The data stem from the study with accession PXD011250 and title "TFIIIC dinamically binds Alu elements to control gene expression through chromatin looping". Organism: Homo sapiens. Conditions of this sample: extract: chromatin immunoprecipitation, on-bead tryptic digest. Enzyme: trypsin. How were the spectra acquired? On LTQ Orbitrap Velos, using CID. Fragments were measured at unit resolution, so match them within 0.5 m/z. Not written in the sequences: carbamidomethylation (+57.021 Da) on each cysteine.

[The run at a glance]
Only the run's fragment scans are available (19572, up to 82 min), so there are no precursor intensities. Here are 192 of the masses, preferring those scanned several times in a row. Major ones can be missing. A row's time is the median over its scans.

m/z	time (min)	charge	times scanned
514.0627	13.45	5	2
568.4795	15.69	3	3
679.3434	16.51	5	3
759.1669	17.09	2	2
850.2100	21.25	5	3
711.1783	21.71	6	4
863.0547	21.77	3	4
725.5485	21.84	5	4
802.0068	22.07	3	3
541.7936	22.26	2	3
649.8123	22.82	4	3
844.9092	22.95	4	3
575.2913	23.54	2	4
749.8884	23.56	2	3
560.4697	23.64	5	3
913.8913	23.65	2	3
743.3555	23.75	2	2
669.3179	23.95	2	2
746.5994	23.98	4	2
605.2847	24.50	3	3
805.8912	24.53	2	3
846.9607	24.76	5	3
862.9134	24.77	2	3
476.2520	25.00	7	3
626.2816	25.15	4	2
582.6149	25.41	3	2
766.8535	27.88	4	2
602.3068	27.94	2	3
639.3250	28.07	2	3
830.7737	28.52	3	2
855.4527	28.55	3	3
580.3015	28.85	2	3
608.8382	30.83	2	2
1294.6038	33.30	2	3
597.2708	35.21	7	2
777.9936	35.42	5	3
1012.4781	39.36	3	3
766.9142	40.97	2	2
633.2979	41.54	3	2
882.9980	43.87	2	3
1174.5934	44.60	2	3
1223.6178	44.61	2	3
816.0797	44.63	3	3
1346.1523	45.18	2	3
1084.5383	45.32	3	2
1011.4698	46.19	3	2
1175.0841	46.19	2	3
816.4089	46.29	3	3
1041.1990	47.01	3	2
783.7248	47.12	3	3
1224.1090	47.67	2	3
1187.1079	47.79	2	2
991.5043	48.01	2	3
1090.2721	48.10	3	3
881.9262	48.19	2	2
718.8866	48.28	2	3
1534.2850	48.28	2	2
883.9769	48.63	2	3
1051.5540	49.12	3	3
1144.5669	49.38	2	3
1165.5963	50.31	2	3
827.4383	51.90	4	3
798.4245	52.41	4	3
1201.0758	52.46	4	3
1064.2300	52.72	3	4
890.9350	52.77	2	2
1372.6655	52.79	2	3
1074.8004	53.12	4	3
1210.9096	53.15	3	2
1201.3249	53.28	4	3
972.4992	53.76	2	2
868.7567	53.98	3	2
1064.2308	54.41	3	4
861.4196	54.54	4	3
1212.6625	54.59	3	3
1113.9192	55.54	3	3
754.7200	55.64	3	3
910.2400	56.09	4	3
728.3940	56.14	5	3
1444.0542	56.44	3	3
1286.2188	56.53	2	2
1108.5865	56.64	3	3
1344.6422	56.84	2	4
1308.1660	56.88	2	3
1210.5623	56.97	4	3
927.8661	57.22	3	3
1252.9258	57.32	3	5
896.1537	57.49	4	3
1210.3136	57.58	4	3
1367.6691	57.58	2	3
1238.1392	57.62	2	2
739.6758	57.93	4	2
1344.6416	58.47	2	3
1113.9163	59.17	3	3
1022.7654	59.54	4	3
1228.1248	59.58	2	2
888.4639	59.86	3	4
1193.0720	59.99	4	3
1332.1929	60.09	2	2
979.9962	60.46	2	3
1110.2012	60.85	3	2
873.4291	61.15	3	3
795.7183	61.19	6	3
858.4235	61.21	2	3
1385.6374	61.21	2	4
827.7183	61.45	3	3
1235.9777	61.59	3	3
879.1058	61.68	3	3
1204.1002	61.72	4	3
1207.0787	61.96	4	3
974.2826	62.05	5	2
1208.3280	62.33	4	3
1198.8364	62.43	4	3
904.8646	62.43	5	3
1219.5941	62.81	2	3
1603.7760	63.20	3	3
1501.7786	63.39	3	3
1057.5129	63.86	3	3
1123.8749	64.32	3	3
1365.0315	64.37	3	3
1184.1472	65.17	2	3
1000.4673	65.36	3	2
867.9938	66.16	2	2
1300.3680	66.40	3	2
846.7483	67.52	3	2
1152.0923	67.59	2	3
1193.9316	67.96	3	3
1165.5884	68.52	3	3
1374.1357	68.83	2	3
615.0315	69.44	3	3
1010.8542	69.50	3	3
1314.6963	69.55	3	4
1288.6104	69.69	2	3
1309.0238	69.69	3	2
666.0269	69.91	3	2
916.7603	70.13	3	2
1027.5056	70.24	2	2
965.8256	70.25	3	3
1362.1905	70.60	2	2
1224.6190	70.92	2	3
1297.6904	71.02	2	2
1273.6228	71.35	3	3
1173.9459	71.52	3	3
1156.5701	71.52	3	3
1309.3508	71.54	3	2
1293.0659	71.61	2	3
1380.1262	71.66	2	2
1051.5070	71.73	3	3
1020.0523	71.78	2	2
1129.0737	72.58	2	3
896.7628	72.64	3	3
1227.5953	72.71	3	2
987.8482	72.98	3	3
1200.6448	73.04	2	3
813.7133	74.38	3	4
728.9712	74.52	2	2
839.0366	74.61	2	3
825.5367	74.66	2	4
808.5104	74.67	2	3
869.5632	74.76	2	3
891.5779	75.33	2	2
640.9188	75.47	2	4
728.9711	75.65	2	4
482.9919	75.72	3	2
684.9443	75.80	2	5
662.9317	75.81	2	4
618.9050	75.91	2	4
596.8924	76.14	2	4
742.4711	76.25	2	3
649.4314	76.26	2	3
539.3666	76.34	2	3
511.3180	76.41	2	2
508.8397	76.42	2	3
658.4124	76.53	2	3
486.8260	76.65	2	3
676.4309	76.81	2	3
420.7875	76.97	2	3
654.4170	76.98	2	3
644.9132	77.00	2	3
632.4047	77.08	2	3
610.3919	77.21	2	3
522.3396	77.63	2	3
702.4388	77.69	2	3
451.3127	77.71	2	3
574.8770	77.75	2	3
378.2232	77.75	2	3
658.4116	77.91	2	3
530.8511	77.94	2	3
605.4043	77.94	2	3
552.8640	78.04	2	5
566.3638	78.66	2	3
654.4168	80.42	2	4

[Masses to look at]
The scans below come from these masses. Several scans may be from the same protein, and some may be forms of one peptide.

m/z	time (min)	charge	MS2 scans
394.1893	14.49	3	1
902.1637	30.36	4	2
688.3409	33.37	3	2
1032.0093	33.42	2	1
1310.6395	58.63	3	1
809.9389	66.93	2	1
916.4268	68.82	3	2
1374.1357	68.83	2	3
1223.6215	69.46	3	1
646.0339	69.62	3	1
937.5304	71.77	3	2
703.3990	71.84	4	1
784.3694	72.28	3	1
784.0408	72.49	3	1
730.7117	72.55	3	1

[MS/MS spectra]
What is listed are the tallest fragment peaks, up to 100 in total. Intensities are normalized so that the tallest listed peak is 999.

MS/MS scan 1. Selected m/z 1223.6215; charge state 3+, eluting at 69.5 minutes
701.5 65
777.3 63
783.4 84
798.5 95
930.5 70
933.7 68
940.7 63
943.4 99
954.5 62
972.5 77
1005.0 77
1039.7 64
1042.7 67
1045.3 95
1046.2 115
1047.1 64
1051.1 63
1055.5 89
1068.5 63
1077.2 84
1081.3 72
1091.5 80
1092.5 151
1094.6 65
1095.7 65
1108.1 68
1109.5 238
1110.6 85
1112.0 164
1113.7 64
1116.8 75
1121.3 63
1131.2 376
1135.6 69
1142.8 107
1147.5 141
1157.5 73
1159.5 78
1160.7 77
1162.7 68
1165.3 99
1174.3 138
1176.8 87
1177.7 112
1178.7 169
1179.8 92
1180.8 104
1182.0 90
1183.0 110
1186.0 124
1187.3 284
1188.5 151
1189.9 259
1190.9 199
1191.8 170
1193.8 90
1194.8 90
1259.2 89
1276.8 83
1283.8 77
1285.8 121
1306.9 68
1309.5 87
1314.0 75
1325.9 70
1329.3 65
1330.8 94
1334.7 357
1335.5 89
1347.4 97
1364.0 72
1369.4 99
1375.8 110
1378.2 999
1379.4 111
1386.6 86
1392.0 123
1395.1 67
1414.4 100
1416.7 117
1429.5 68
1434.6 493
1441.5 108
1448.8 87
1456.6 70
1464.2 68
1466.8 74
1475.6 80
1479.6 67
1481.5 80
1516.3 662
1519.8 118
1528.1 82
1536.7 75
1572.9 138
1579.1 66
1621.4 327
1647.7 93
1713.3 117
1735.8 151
Rank 1: ELMMMLQASLQEIGDRWADGKGPLAAAFSSSEVK as its M+2 isotope
Match confidence: very low, 30%
From: Centromere/kinetochore protein zw10 homolog (ZW10, O43264), if the peptide is right
Fragment matches: y29++ or b28++ 1516.3 | y22++ 1131.2 | y11+ 1109.5 | y32++ 1713.3 | y31++ 1647.7 | b21-H2O++ 1193.8 | y15+ 1448.8 | y11+ M+1 1110.6 | y7+ 783.4 | y11-H2O+ 1091.5 | b8-H2O+ 930.5

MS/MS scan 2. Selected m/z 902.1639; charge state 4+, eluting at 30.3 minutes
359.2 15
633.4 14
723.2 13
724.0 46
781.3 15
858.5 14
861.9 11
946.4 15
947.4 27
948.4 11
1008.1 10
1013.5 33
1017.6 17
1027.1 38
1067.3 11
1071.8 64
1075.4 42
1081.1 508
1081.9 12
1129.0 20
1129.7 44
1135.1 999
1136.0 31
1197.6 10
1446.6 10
Rank 1: KYDFYINVCGPVSVSPCQPDSGACQVAKSDEK
Match confidence: low, 60%
From: Cation-independent mannose-6-phosphate receptor (IGF2R, P11717), if the peptide is right
Fragment matches: y20++ 1075.4

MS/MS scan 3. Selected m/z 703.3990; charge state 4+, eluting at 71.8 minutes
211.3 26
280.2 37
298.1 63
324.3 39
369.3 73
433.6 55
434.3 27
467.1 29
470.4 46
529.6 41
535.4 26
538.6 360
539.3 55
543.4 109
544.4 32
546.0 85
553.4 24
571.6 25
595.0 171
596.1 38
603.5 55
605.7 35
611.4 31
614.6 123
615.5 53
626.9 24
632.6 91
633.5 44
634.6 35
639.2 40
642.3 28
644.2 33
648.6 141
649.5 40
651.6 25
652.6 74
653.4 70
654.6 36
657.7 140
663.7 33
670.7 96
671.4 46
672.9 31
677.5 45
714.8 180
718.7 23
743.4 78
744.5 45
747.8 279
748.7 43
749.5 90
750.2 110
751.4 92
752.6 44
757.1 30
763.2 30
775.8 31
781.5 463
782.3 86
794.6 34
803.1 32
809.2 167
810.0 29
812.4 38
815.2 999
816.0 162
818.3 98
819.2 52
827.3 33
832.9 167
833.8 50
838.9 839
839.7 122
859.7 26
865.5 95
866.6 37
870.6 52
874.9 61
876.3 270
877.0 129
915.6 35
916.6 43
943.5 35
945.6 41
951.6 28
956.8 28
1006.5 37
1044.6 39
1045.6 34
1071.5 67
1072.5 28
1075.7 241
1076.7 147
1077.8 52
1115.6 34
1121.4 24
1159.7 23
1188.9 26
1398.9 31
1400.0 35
Rank 1: SPLATTVMDFIHVPILPLNHALLAAR
Match confidence: high, 99%
From: Progesterone receptor (PGR, P06401)
Fragment matches: y22+++ 815.2 | y23+++ 838.9 | y21+++ 781.5 | y10++ 538.6 | y20+++ 747.8 | y24+++ 876.3 | y10+ 1075.7 | y19+++ 714.8 | y11++ 595.0 | y10+ M+1 1076.7 | b12-H2O++ 648.6 | b12++ 657.7 | y6+ 614.6 | y5+ 543.4 | y15++ 818.3 | y8+ 865.5 | y17+++ 632.6 | y14++ 749.5 | y15+++ 546.0 | b4+ 369.3 | b3+ 298.1 | y6+ M+1 615.5 | b5+ 470.4 | b9+ 916.6 | y8+ M+1 866.6 | b3-H2O+ 280.2 | y5+ M+1 544.4 | y13+ 1398.9

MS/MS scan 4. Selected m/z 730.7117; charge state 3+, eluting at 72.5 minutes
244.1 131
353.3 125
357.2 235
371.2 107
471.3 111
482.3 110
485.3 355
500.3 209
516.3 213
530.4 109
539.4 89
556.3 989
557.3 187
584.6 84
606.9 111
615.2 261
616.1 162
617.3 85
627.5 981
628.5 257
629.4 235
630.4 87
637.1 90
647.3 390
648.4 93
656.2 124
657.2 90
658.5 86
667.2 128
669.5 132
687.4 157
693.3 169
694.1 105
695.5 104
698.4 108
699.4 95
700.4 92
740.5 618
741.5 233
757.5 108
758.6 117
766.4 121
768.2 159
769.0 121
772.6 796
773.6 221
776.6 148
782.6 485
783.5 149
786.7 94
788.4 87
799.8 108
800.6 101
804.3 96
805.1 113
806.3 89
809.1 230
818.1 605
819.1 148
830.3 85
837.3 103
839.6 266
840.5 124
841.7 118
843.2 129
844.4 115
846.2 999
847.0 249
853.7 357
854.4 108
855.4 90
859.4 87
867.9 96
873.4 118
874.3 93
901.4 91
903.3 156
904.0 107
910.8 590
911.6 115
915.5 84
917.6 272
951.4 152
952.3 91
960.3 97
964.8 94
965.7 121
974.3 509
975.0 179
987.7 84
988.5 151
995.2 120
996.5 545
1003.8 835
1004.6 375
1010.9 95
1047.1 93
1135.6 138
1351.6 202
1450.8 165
Rank 1: ALSVEFPEMMSEVIAAQLPK
Match confidence: high, 99%
From: Progesterone receptor (PGR, P06401)
Fragment matches: y15++ 846.2 | y5+ 556.3 | y6+ 627.5 | y18++ 1003.8 | y14++ 772.6 | y7+ 740.5 | b15++ 818.1 | y16++ 910.8 | b18++ 974.3 | b14++ 782.6 | b6+ 647.3 | b16++ 853.7 | y4+ 485.3 | b17++ 917.6 | y8+ 839.6 | y6+ M+1 628.5 | y3+ 357.2 | y7+ M+1 741.5 | b15-H2O++ 809.1 | b5+ 500.3 | b12+ 1351.6 | y5+ M+1 557.3 | b13+ 1450.8 | b10+ 1135.6 | y2+ or a3+ 244.1 | b4-H2O+ 353.3 | y8+ M+1 840.5 | b5-H2O+ 482.3 | b4+ 371.2 | b6+ M+1 648.4

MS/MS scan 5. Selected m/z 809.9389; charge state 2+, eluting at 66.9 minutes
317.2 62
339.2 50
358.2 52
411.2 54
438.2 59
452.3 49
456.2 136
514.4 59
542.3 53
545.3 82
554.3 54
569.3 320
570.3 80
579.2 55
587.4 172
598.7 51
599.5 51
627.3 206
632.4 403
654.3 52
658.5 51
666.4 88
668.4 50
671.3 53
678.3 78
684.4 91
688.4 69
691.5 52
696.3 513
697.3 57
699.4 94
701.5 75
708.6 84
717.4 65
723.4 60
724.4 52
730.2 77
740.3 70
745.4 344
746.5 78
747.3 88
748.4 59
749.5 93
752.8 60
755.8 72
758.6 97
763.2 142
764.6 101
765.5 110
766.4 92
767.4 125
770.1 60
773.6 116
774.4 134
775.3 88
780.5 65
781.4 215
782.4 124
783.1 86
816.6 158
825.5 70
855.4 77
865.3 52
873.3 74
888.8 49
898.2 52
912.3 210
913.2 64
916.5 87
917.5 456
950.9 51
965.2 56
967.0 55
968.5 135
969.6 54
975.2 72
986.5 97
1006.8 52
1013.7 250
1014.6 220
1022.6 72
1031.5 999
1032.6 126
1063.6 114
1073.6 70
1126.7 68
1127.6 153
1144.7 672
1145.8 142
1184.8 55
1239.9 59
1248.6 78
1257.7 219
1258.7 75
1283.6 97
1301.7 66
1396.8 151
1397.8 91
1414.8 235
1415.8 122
Rank 1: AMGTLLNTAISEVIGK as its M+1 isotope
Match confidence: fairly high, 90%
From: Centromere/kinetochore protein zw10 homolog (ZW10, O43264)
Fragment matches: y10+ 1031.5 | y11+ 1144.7 | y9+ 917.5 | y6+ 632.4 | y7+ 745.4 | b6-H2O+ 569.3 | b14+ 1414.8 | y12+ 1257.7 | b6+ 587.4 | y8+ 816.6 | y11-NH3+ 1127.6 | b14-H2O+ 1396.8 | y11+ M+1 1145.8 | b5-H2O+ 456.2 | b10-H2O+ 968.5 | a8+ or y15++ 774.4 | y10+ M+1 1032.6 | y14+ 1415.8 | b10+ 986.5 | b13-H2O+ 1283.6 | b7-NH3+ 684.4 | y14++ 708.6 | y5+ 545.3 | y7+ M+1 746.5 | b9-H2O+ 855.4 | b7+ 701.5 | y12+ M+1 1258.7 | b11+ 1073.6 | y11-H2O+ 1126.7 | b13+ 1301.7 | y3+ 317.2

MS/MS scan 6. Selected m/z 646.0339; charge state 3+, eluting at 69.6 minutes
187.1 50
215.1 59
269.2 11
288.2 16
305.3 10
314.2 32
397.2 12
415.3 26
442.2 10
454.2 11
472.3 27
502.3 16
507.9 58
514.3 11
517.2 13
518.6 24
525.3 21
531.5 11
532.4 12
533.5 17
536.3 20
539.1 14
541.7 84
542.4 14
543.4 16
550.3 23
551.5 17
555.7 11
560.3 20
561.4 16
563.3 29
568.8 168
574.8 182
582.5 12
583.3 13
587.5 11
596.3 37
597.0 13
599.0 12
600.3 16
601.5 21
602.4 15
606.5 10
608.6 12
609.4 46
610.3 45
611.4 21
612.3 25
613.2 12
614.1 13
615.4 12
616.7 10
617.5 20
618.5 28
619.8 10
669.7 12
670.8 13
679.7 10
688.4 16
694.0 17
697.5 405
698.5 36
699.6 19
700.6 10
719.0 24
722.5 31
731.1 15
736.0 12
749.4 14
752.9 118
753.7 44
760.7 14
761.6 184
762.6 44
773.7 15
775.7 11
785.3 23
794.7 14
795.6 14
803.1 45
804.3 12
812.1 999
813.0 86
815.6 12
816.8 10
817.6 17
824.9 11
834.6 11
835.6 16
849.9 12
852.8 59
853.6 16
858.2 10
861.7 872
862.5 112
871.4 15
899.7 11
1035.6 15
Rank 1: TLVTQN[+0.9840]SGVEALIHAILR
Match confidence: fairly high, 90%
From: Junction plakoglobin (JUP, P14923)
Fragment matches: y15++ 812.1 | y16++ 861.7 | y13++ 697.5 | y14++ 761.6 | y16+++ 574.8 | y16-H2O+++ 568.8 | y14-NH3++ or y14-H2O++ 752.9 | y15+++ 541.7 | b2+ 215.1 | a2+ 187.1 | y5+ 609.4 | y11++ 596.3 | b3+ 314.2 | y6+ 722.5 | y4+ 472.3 | b4+ 415.3 | y9++ 518.6 | b8-NH3+ 785.3 | b5-H2O+ 525.3

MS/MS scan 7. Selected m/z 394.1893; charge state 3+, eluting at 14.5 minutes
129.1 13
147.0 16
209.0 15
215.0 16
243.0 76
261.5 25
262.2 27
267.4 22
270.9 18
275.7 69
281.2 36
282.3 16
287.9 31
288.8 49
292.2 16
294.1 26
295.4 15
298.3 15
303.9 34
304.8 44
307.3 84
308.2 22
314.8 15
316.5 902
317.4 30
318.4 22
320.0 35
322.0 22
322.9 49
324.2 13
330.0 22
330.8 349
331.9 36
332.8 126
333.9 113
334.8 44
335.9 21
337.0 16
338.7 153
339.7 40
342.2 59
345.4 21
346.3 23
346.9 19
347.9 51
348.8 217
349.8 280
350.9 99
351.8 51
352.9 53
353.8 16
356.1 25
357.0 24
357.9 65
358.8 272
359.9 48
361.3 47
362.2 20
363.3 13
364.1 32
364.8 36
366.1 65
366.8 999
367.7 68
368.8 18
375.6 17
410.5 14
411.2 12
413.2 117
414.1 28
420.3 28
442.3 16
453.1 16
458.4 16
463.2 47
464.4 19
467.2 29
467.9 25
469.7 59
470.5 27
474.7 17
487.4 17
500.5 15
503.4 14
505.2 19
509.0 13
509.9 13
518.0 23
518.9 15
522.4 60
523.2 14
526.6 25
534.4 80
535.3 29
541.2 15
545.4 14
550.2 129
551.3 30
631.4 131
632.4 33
Rank 1: no peptide assigned

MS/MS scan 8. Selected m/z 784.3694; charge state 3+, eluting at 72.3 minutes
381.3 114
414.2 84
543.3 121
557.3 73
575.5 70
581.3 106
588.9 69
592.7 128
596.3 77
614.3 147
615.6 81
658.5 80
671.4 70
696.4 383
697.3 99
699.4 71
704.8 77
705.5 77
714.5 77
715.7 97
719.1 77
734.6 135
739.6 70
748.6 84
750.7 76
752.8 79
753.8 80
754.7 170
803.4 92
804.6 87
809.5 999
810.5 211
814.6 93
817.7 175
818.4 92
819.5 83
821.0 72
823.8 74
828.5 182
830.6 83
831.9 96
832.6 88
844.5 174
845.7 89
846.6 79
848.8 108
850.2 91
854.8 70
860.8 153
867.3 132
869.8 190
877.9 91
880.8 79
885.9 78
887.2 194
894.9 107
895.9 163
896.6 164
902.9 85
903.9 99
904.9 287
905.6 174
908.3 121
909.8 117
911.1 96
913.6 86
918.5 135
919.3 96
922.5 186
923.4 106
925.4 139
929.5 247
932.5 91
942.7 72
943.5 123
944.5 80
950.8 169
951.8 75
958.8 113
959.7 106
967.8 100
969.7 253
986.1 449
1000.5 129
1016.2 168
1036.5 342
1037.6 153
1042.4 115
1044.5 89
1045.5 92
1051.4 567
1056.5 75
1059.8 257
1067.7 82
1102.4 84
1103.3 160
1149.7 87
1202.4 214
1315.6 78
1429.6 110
Rank 1: SYYEAN[+0.9840]DVTSAINIIDEAFSK
Match confidence: fairly high, 95%
From: General transcription factor 3C polypeptide 3 (GTF3C3, Q9Y5Q9)
Fragment matches: y7+ 809.5 | y19++ 1051.4 | b18++ 986.1 | y6+ 696.4 | y9+ 1036.5 | y17++ 904.9 | b19++ 1059.8 | y18++ 969.7 | y7+ M+1 810.5 | y16++ 869.8 | y8+ 922.5 | b15++ 828.5 | y14++ 754.7 | b20++ 1103.3 | y9+ M+1 1037.6 | b5+ 614.3 | b8-H2O+ 925.4 | b4+ 543.3 | y3+ 381.3 | b13+ 1429.6 | y8+ M+1 923.4 | y5+ 581.3 | y6+ M+1 697.3 | b9+ 1044.5 | y10+ 1149.7 | b3+ 414.2 | b12++ 658.5 | b12+ 1315.6 | b16++ 885.9 | b5-H2O+ 596.3 | y13++ 704.8 | b10-H2O++ 557.3 | y10++ 575.5

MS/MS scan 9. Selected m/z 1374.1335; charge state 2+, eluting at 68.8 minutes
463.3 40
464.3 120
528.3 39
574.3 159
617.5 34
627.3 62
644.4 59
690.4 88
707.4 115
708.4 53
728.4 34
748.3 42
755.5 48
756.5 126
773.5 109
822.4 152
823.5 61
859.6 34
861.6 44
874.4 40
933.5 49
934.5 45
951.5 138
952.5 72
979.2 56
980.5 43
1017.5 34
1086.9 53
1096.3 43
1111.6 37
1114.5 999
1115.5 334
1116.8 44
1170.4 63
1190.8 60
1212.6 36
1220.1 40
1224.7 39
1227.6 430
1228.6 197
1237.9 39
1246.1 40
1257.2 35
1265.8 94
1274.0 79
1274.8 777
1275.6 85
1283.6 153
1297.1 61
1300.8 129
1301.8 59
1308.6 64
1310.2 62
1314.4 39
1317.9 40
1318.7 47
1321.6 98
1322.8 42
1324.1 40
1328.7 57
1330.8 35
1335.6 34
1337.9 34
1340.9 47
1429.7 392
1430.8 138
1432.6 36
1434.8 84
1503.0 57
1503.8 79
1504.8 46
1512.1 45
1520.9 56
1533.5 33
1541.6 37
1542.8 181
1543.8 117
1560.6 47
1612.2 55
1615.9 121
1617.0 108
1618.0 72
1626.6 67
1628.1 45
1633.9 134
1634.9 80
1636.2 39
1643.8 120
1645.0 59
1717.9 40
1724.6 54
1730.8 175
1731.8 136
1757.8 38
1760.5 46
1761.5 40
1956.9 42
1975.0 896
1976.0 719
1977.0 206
Rank 1: QAPLAYEPFSTLAMIYEDQGDMEK
Match confidence: high, 99%
From: General transcription factor 3C polypeptide 3 (GTF3C3, Q9Y5Q9)
Fragment matches: y9+ 1114.5 | y17+ 1975.0 | y22++ 1274.8 | y17+ M+1 1976.0 | y10+ 1227.6 | y12+ 1429.7 | y9+ M+1 1115.5 | y10+ M+1 1228.6 | y13+ 1542.8 | y15+ 1730.8 | y7+ 822.4 | y12+ M+1 1430.8 | y8+ 951.5 | y15+ M+1 1731.8 | b15+ 1633.9 | b12-H2O+ 1300.8 | b7-NH3+ 756.5 | b15-H2O+ 1615.9 | y14+ 1643.8 | b5-NH3+ 464.3 | y13+ M+1 1543.8 | y6+ 707.4 | b7+ 773.5 | b15-H2O+ M+1 1617.0 | y22-H2O++ 1265.8 | y6-NH3+ 690.4 | b15+ M+1 1634.9 | b14-NH3+ 1503.8 | y8+ M+1 952.5 | b6-NH3+ 627.3 | y23++ 1310.2 | y7+ M+1 823.5 | b6+ 644.4 | b14-H2O+ 1503.0 | b14+ 1520.9 | y6+ M+1 708.4 | b7-H2O+ 755.5 | b12+ 1318.7 | b14-NH3+ M+1 1504.8 | y17-H2O+ 1956.9 | b5-H2O+ 463.3 | b9+ 1017.5

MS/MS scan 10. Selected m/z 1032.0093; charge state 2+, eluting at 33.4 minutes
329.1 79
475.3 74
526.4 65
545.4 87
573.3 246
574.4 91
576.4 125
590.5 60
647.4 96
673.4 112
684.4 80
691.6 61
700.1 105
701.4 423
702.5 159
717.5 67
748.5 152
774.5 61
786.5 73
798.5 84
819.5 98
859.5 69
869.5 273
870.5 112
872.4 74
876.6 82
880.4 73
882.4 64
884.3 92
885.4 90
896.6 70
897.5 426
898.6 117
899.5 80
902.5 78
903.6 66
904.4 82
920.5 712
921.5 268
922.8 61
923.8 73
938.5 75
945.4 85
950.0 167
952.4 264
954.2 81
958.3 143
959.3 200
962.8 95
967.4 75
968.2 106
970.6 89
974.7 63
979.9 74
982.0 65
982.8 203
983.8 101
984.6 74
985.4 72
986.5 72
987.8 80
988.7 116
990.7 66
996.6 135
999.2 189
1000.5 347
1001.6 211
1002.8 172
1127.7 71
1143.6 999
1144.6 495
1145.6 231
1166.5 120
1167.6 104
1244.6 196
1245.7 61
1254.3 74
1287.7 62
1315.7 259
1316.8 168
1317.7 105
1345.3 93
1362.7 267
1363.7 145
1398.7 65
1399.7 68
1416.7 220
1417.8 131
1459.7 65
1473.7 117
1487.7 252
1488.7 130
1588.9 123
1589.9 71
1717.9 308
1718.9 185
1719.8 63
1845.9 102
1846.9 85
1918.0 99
Rank 1: RSLSEQPVMDTATATEQAK
Match confidence: high, 99%
From: Negative elongation factor E (NELFE, P18615)
Fragment matches: b10+ 1143.6 | y9+ 920.5 | b10+ M+1 1144.6 | b8+ 897.5 | b6+ 701.4 | b16+ 1717.9 | a8+ 869.5 | y9+ M+1 921.5 | y13+ 1362.7 | b12+ 1315.7 | b14+ 1487.7 | b5+ 573.3 | b13+ 1416.7 | b11+ 1244.6 | b16+ M+1 1718.9 | b12+ M+1 1316.8 | b6+ M+1 702.5 | y7+ 748.5 | y13+ M+1 1363.7 | b13+ M+1 1417.8 | b14+ M+1 1488.7 | y5+ 576.4 | b15+ 1588.9 | y11+ 1166.5 | b8+ M+1 898.6 | y14-NH3+ 1473.7 | a6+ 673.4 | y11+ M+1 1167.6 | b17+ 1845.9 | y8+ 819.5 | y6+ 647.4 | b5+ M+1 574.4 | a5+ 545.4 | b17+ M+1 1846.9 | b7+ 798.5 | y18++ 954.2 | b6-NH3+ 684.4 | y9-H2O+ 902.5 | y4+ 475.3 | b8-NH3+ 880.4 | b15+ M+1 1589.9 | b16++ 859.5 | b13-NH3+ 1399.7 | a14+ 1459.7 | b13-H2O+ 1398.7 | a12+ 1287.7 | b11+ M+1 1245.7

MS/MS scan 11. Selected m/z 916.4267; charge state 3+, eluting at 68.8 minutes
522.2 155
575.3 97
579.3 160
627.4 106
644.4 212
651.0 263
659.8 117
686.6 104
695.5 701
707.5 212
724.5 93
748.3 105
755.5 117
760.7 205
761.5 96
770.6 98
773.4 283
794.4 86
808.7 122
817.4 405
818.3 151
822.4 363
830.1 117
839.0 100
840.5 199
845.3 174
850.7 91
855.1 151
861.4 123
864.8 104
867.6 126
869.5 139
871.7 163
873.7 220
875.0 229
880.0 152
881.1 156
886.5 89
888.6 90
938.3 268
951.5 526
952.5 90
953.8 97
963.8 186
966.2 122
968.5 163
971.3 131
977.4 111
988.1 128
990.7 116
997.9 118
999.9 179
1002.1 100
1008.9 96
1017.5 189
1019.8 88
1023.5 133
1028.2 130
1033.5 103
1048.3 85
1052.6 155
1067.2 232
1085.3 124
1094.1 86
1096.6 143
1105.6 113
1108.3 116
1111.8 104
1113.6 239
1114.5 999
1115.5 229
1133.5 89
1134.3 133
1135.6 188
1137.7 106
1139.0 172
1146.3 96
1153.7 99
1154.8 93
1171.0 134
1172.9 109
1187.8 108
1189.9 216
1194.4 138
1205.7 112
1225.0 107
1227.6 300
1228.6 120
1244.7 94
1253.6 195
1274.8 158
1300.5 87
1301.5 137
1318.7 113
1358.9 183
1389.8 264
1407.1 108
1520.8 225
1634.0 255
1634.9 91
The same neutral mass as scan 9, in a different charge state and at about the same time. Recurring here: that scan's b14+, b15+, y6+, y7+, y8+, y9+, y10+ and y22++.
Rank 1: QAPLAYEPFSTLAMIYEDQGDMEK
Match confidence: high, 99%
From: General transcription factor 3C polypeptide 3 (GTF3C3, Q9Y5Q9)
Fragment matches: y9+ 1114.5 | b13++ 695.5 | y8+ 951.5 | b15++ 817.4 | y7+ 822.4 | y10+ 1227.6 | b7+ 773.4 | b13+ 1389.8 | b15+ 1634.0 | b20++ 1113.6 | y9+ M+1 1115.5 | b14+ 1520.8 | b6+ 644.4 | y6+ 707.5 | b17++ 963.8 | y5+ 579.3 | y22++ 1274.8 | y4+ 522.2 | y18++ 1052.6 | y19++ 1134.3 | y17++ 988.1 | b19++ 1085.3 | y10+ M+1 1228.6 | b7-H2O+ 755.5 | b12+ 1318.7 | b11+ 1205.7 | b15+ M+1 1634.9 | y8+ M+1 952.5

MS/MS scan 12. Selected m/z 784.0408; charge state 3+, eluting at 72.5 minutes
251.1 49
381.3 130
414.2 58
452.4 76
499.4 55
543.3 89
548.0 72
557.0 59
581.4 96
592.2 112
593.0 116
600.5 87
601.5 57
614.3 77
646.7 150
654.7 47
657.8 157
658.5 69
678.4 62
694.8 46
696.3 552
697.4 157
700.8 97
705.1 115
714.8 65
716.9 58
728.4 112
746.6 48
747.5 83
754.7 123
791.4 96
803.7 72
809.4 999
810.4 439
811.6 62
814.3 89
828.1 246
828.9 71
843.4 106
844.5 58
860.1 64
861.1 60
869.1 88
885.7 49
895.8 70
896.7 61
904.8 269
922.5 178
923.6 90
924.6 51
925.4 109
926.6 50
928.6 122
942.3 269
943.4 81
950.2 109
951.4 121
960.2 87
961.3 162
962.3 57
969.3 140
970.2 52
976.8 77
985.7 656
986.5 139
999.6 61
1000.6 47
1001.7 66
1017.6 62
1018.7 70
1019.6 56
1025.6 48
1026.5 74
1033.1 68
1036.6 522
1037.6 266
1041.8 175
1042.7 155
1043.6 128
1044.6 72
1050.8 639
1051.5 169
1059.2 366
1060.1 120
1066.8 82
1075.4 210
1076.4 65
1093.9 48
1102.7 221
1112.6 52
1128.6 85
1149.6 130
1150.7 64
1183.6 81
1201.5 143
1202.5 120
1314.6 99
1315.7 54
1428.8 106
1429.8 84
Relative to scan 8, this peptide measures about 0.99 Da lighter. Shared peaks include scan 8's y7+, y8+, y9+, y10+, y13++, y14++, y17++ and y18++.
Rank 1: SYYEANDVTSAINIIDEAFSK
Match confidence: high, 99%
From: General transcription factor 3C polypeptide 3 (GTF3C3, Q9Y5Q9)
Fragment matches: y7+ 809.4 | b18++ 985.7 | y19++ 1050.8 | y6+ 696.3 | y9+ 1036.6 | y7+ M+1 810.4 | b19++ 1059.2 | y17++ 904.8 | b8+ 942.3 | y9+ M+1 1037.6 | b15++ 828.1 | b20++ 1102.7 | y8+ 922.5 | y6+ M+1 697.4 | b12++ 657.8 | b11+ 1201.5 | y18++ 969.3 | y3+ 381.3 | y10+ 1149.6 | y14++ 754.7 | b11+ M+1 1202.5 | y13++ 705.1 | b6+ 728.4 | b11-H2O++ 592.2 | b17++ 950.2 | b8-NH3+ 925.4 | b7+ 843.4 | b13+ 1428.8 | b12+ 1314.6 | y5+ 581.4 | y8+ M+1 923.6 | b4+ 543.3 | y16++ 869.1 | y18-H2O++ 960.2 | b13+ M+1 1429.8 | b11-H2O+ 1183.6 | b8+ M+1 943.4 | b5+ 614.3 | y4+ 452.4 | b9-NH3+ 1026.5 | b13++ 714.8 | y10+ M+1 1150.7 | y6-H2O+ 678.4 | b3+ 414.2 | b7+ M+1 844.5 | b12+ M+1 1315.7 | b8-NH3+ M+1 926.6 | b16++ 885.7 | b2+ 251.1

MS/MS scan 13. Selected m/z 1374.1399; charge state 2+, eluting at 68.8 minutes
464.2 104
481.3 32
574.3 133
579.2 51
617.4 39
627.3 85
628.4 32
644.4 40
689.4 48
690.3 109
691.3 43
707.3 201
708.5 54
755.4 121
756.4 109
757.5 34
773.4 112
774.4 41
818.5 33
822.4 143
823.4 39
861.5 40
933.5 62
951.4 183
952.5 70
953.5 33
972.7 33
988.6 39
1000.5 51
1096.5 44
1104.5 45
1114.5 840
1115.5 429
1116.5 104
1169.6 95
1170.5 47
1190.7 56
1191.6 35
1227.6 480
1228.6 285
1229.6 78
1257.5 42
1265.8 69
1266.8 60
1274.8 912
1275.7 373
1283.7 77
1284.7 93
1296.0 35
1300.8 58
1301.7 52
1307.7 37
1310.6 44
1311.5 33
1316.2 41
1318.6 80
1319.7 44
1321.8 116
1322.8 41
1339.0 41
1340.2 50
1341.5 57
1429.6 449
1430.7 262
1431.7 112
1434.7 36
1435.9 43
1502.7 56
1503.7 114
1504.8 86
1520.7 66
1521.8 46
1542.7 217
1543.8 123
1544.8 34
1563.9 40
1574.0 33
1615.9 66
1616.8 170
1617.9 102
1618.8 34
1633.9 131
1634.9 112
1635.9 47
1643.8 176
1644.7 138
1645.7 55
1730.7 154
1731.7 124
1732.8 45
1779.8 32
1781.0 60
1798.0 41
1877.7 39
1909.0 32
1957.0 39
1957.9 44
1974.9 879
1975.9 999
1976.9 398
Same neutral mass as scan 11, at another charge and at about the same time. Recurring here: scan 11's b15+, y5+, y6+, y7+, y8+, y9+, y10+ and y22++.
Rank 1: QAPLAYEPFSTLAMIYEDQGDMEK
Match confidence: high, 99%
From: General transcription factor 3C polypeptide 3 (GTF3C3, Q9Y5Q9)
Fragment matches: y17+ M+1 1975.9 | y22++ 1274.8 | y17+ 1974.9 | y9+ 1114.5 | y10+ 1227.6 | y12+ 1429.6 | y9+ M+1 1115.5 | y10+ M+1 1228.6 | y12+ M+1 1430.7 | y13+ 1542.7 | y6+ 707.3 | y8+ 951.4 | y14+ 1643.8 | b15-NH3+ 1616.8 | y15+ 1730.7 | y7+ 822.4 | y14+ M+1 1644.7 | b15+ 1633.9 | y15+ M+1 1731.7 | y13+ M+1 1543.8 | b7-H2O+ 755.4 | b14-NH3+ 1503.7 | b15+ M+1 1634.9 | b7+ 773.4 | y6-NH3+ 690.3 | b5-NH3+ 464.2 | b15-NH3+ M+1 1617.9 | y20++ 1169.6 | b14-NH3+ M+1 1504.8 | b6-NH3+ 627.3 | b12+ 1318.6 | y8+ M+1 952.5 | b15-H2O+ 1615.9 | b14+ 1520.7 | b14-H2O+ 1502.7 | y6+ M+1 708.5 | y5+ 579.2 | b9-NH3+ 1000.5 | y6-H2O+ 689.4 | b14+ M+1 1521.8 | b10+ 1104.5 | y9-H2O+ 1096.5 | b12+ M+1 1319.7 | y6-NH3+ M+1 691.3 | b7+ M+1 774.4 | b6+ 644.4 | y17-H2O+ 1957.0 | y7+ M+1 823.4 | b17-NH3+ 1909.0 | b6-NH3+ M+1 628.4 | b16-NH3+ 1779.8 | b5+ 481.3

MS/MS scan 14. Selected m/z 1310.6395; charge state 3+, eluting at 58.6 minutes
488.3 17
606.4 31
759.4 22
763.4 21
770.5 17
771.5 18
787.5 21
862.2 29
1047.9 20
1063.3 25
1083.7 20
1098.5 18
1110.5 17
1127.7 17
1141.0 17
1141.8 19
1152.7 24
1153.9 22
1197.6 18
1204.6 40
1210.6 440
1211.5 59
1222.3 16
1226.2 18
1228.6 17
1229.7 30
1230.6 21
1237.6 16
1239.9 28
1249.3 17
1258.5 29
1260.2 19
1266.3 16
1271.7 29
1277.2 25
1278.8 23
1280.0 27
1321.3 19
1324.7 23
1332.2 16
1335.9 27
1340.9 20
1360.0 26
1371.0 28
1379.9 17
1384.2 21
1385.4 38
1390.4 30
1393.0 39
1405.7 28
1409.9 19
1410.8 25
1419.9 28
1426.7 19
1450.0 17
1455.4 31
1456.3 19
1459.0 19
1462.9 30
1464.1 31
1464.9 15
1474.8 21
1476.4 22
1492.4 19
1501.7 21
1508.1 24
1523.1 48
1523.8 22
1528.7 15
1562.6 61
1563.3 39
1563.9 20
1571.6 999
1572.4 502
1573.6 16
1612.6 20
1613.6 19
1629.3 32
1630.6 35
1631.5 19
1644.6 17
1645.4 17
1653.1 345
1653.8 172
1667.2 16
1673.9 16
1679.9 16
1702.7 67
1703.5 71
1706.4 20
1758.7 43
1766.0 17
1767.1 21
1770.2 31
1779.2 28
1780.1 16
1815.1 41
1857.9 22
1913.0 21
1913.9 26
Rank 1: EGLPQVYPPYLN[+0.9840]YLRPDSEASQSPQYSFESLPQK as its M+1 isotope
Match confidence: fairly high, 85%
From: Progesterone receptor (PGR, P06401)
Fragment matches: y27++ 1571.6 | y31+++ 1210.6 | y28++ 1653.1 | b6-H2O+ 606.4 | y17+ M+1 1913.9 | y19++ 1063.3 | y12+ 1410.8 | b20++ 1152.7 | b7+ 787.5 | y30++ 1767.1 | y17+ 1913.0 | y25++ 1474.8

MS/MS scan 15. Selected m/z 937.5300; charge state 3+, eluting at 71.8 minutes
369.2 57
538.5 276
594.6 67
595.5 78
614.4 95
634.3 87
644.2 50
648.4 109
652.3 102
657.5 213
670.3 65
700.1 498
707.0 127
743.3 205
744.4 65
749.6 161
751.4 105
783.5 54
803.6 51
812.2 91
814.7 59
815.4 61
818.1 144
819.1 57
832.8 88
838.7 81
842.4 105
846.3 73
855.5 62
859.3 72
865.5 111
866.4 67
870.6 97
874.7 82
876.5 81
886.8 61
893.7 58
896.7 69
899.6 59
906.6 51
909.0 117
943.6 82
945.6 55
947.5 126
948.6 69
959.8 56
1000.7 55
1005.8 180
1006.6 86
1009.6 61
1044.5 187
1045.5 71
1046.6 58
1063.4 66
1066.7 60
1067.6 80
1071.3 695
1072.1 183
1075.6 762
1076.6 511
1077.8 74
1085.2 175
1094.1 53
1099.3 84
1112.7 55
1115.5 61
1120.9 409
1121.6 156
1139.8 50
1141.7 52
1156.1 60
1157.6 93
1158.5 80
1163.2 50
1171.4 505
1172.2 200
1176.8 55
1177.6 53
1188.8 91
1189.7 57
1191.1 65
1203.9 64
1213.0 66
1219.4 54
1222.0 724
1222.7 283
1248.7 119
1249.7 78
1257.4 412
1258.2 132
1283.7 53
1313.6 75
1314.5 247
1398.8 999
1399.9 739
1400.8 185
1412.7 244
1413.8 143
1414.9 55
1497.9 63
Same neutral mass as scan 3, in a different charge state and at about the same time. Shared peaks include scan 3's y8+, y10+, y10++, y13+, y14++, y15++, y23+++ and y24+++.
Rank 1: SPLATTVMDFIHVPILPLNHALLAAR
Match confidence: high, 99%
From: Progesterone receptor (PGR, P06401)
Fragment matches: y13+ 1398.8 | y10+ 1075.6 | y13+ M+1 1399.9 | y22++ 1222.0 | y19++ 1071.3 | y10+ M+1 1076.6 | y21++ 1171.4 | y13++ 700.1 | y23++ 1257.4 | y20++ 1120.9 | y10++ 538.5 | b13+ 1412.7 | b12++ 657.5 | y18++ 1005.8 | y14++ 749.6 | y15++ 818.1 | b13+ M+1 1413.8 | b13++ 707.0 | y8+ 865.5 | y7+ 751.4 | b7-H2O+ 652.3 | y6+ 614.4 | y11+ 1188.8 | b15++ 812.2 | b20++ 1099.3 | y16++ 874.7 | y23+++ 838.7 | y24+++ 876.5 | b12+ 1313.6 | y8+ M+1 866.4 | b10+ 1063.4 | b22++ 1191.1 | b7+ 670.3 | y14+ 1497.9 | y11+ M+1 1189.7 | b4+ 369.2 | b8-H2O+ 783.5

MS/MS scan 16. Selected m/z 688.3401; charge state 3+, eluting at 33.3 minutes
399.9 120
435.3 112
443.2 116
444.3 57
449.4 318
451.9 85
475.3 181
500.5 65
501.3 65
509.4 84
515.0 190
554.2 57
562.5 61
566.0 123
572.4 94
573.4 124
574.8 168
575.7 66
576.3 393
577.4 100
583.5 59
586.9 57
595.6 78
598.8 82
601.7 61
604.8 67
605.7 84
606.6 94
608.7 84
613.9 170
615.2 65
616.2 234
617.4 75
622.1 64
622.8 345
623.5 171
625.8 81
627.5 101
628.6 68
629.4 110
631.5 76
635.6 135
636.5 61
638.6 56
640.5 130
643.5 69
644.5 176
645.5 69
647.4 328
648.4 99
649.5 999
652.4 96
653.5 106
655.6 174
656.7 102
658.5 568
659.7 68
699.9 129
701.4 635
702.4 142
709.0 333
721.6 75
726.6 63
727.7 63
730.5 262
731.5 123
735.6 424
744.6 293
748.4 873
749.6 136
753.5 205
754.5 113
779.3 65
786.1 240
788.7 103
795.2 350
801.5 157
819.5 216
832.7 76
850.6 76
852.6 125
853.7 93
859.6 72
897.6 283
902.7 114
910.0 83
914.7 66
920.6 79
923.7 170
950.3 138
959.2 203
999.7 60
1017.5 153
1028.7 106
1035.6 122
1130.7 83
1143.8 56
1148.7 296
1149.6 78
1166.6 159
Same neutral mass as scan 10, at another charge and at about the same time. Shared peaks include scan 10's b16++, y4+, y5+, y6+, y7+, y8+, y9+ and y11+.
Rank 1: RSLSEQPVMDTATATEQAK
Match confidence: high, 99%
From: Negative elongation factor E (NELFE, P18615)
Fragment matches: b12-H2O++ 649.5 | y7+ 748.4 | b6+ 701.4 | b12++ 658.5 | b14-H2O++ 735.6 | y5+ 576.3 | b15++ 795.2 | b11++ 622.8 | b13++ 709.0 | y6+ 647.4 | b8++ 449.4 | b14++ 744.6 | b8+ 897.6 | y8+ 819.5 | b18++ 959.2 | b9++ 515.0 | y4+ 475.3 | b17++ 923.7 | y11+ 1166.6 | y8-H2O+ or y15-H2O++ 801.5 | b6+ M+1 702.4 | y7+ M+1 749.6 | b5+ 573.4 | y10+ 1035.6 | b7++ 399.9 | y6-H2O+ 629.4 | y5+ M+1 577.4 | y6+ M+1 648.4 | b10++ 572.4 | y9+ 920.6 | b16++ 859.6

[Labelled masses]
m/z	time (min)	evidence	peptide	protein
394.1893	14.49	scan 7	unknown	-
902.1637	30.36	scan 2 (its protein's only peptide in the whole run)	KYDFYINVCGPVSVSPCQPDSGACQVAKSDEK (uncertain)	IGF2R, if the peptide is right (rests on one peptide)
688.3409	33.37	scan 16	RSLSEQPVMDTATATEQAK	NELFE
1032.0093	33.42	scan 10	RSLSEQPVMDTATATEQAK	NELFE
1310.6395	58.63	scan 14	EGLPQVYPPYLN[+0.9840]YLRPDSEASQSPQYSFESLPQK as its M+1 isotope	PGR
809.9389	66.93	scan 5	AMGTLLNTAISEVIGK as its M+1 isotope	ZW10
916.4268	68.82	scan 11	QAPLAYEPFSTLAMIYEDQGDMEK	GTF3C3
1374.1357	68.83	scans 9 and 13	QAPLAYEPFSTLAMIYEDQGDMEK	GTF3C3
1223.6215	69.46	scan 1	ELMMMLQASLQEIGDRWADGKGPLAAAFSSSEVK as its M+2 isotope (only a guess)	ZW10, if the peptide is right
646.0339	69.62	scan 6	TLVTQN[+0.9840]SGVEALIHAILR	JUP
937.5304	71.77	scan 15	SPLATTVMDFIHVPILPLNHALLAAR	PGR
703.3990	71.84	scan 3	SPLATTVMDFIHVPILPLNHALLAAR	PGR
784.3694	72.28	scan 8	SYYEAN[+0.9840]DVTSAINIIDEAFSK	GTF3C3
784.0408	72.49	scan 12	SYYEANDVTSAINIIDEAFSK	GTF3C3
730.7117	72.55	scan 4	ALSVEFPEMMSEVIAAQLPK	PGR

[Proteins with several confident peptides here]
- Scans 3, 4, 14 and 15: 3 peptides of Progesterone receptor (PGR, P06401). These scans cover residues 294-319, 532-565 and 900-919 of its 933 residues.
- Scans 8, 9, 11, 12 and 13: 2 peptides of General transcription factor 3C polypeptide 3 (GTF3C3, Q9Y5Q9). These scans cover residues 178-201 and 299-319 of its 886 residues.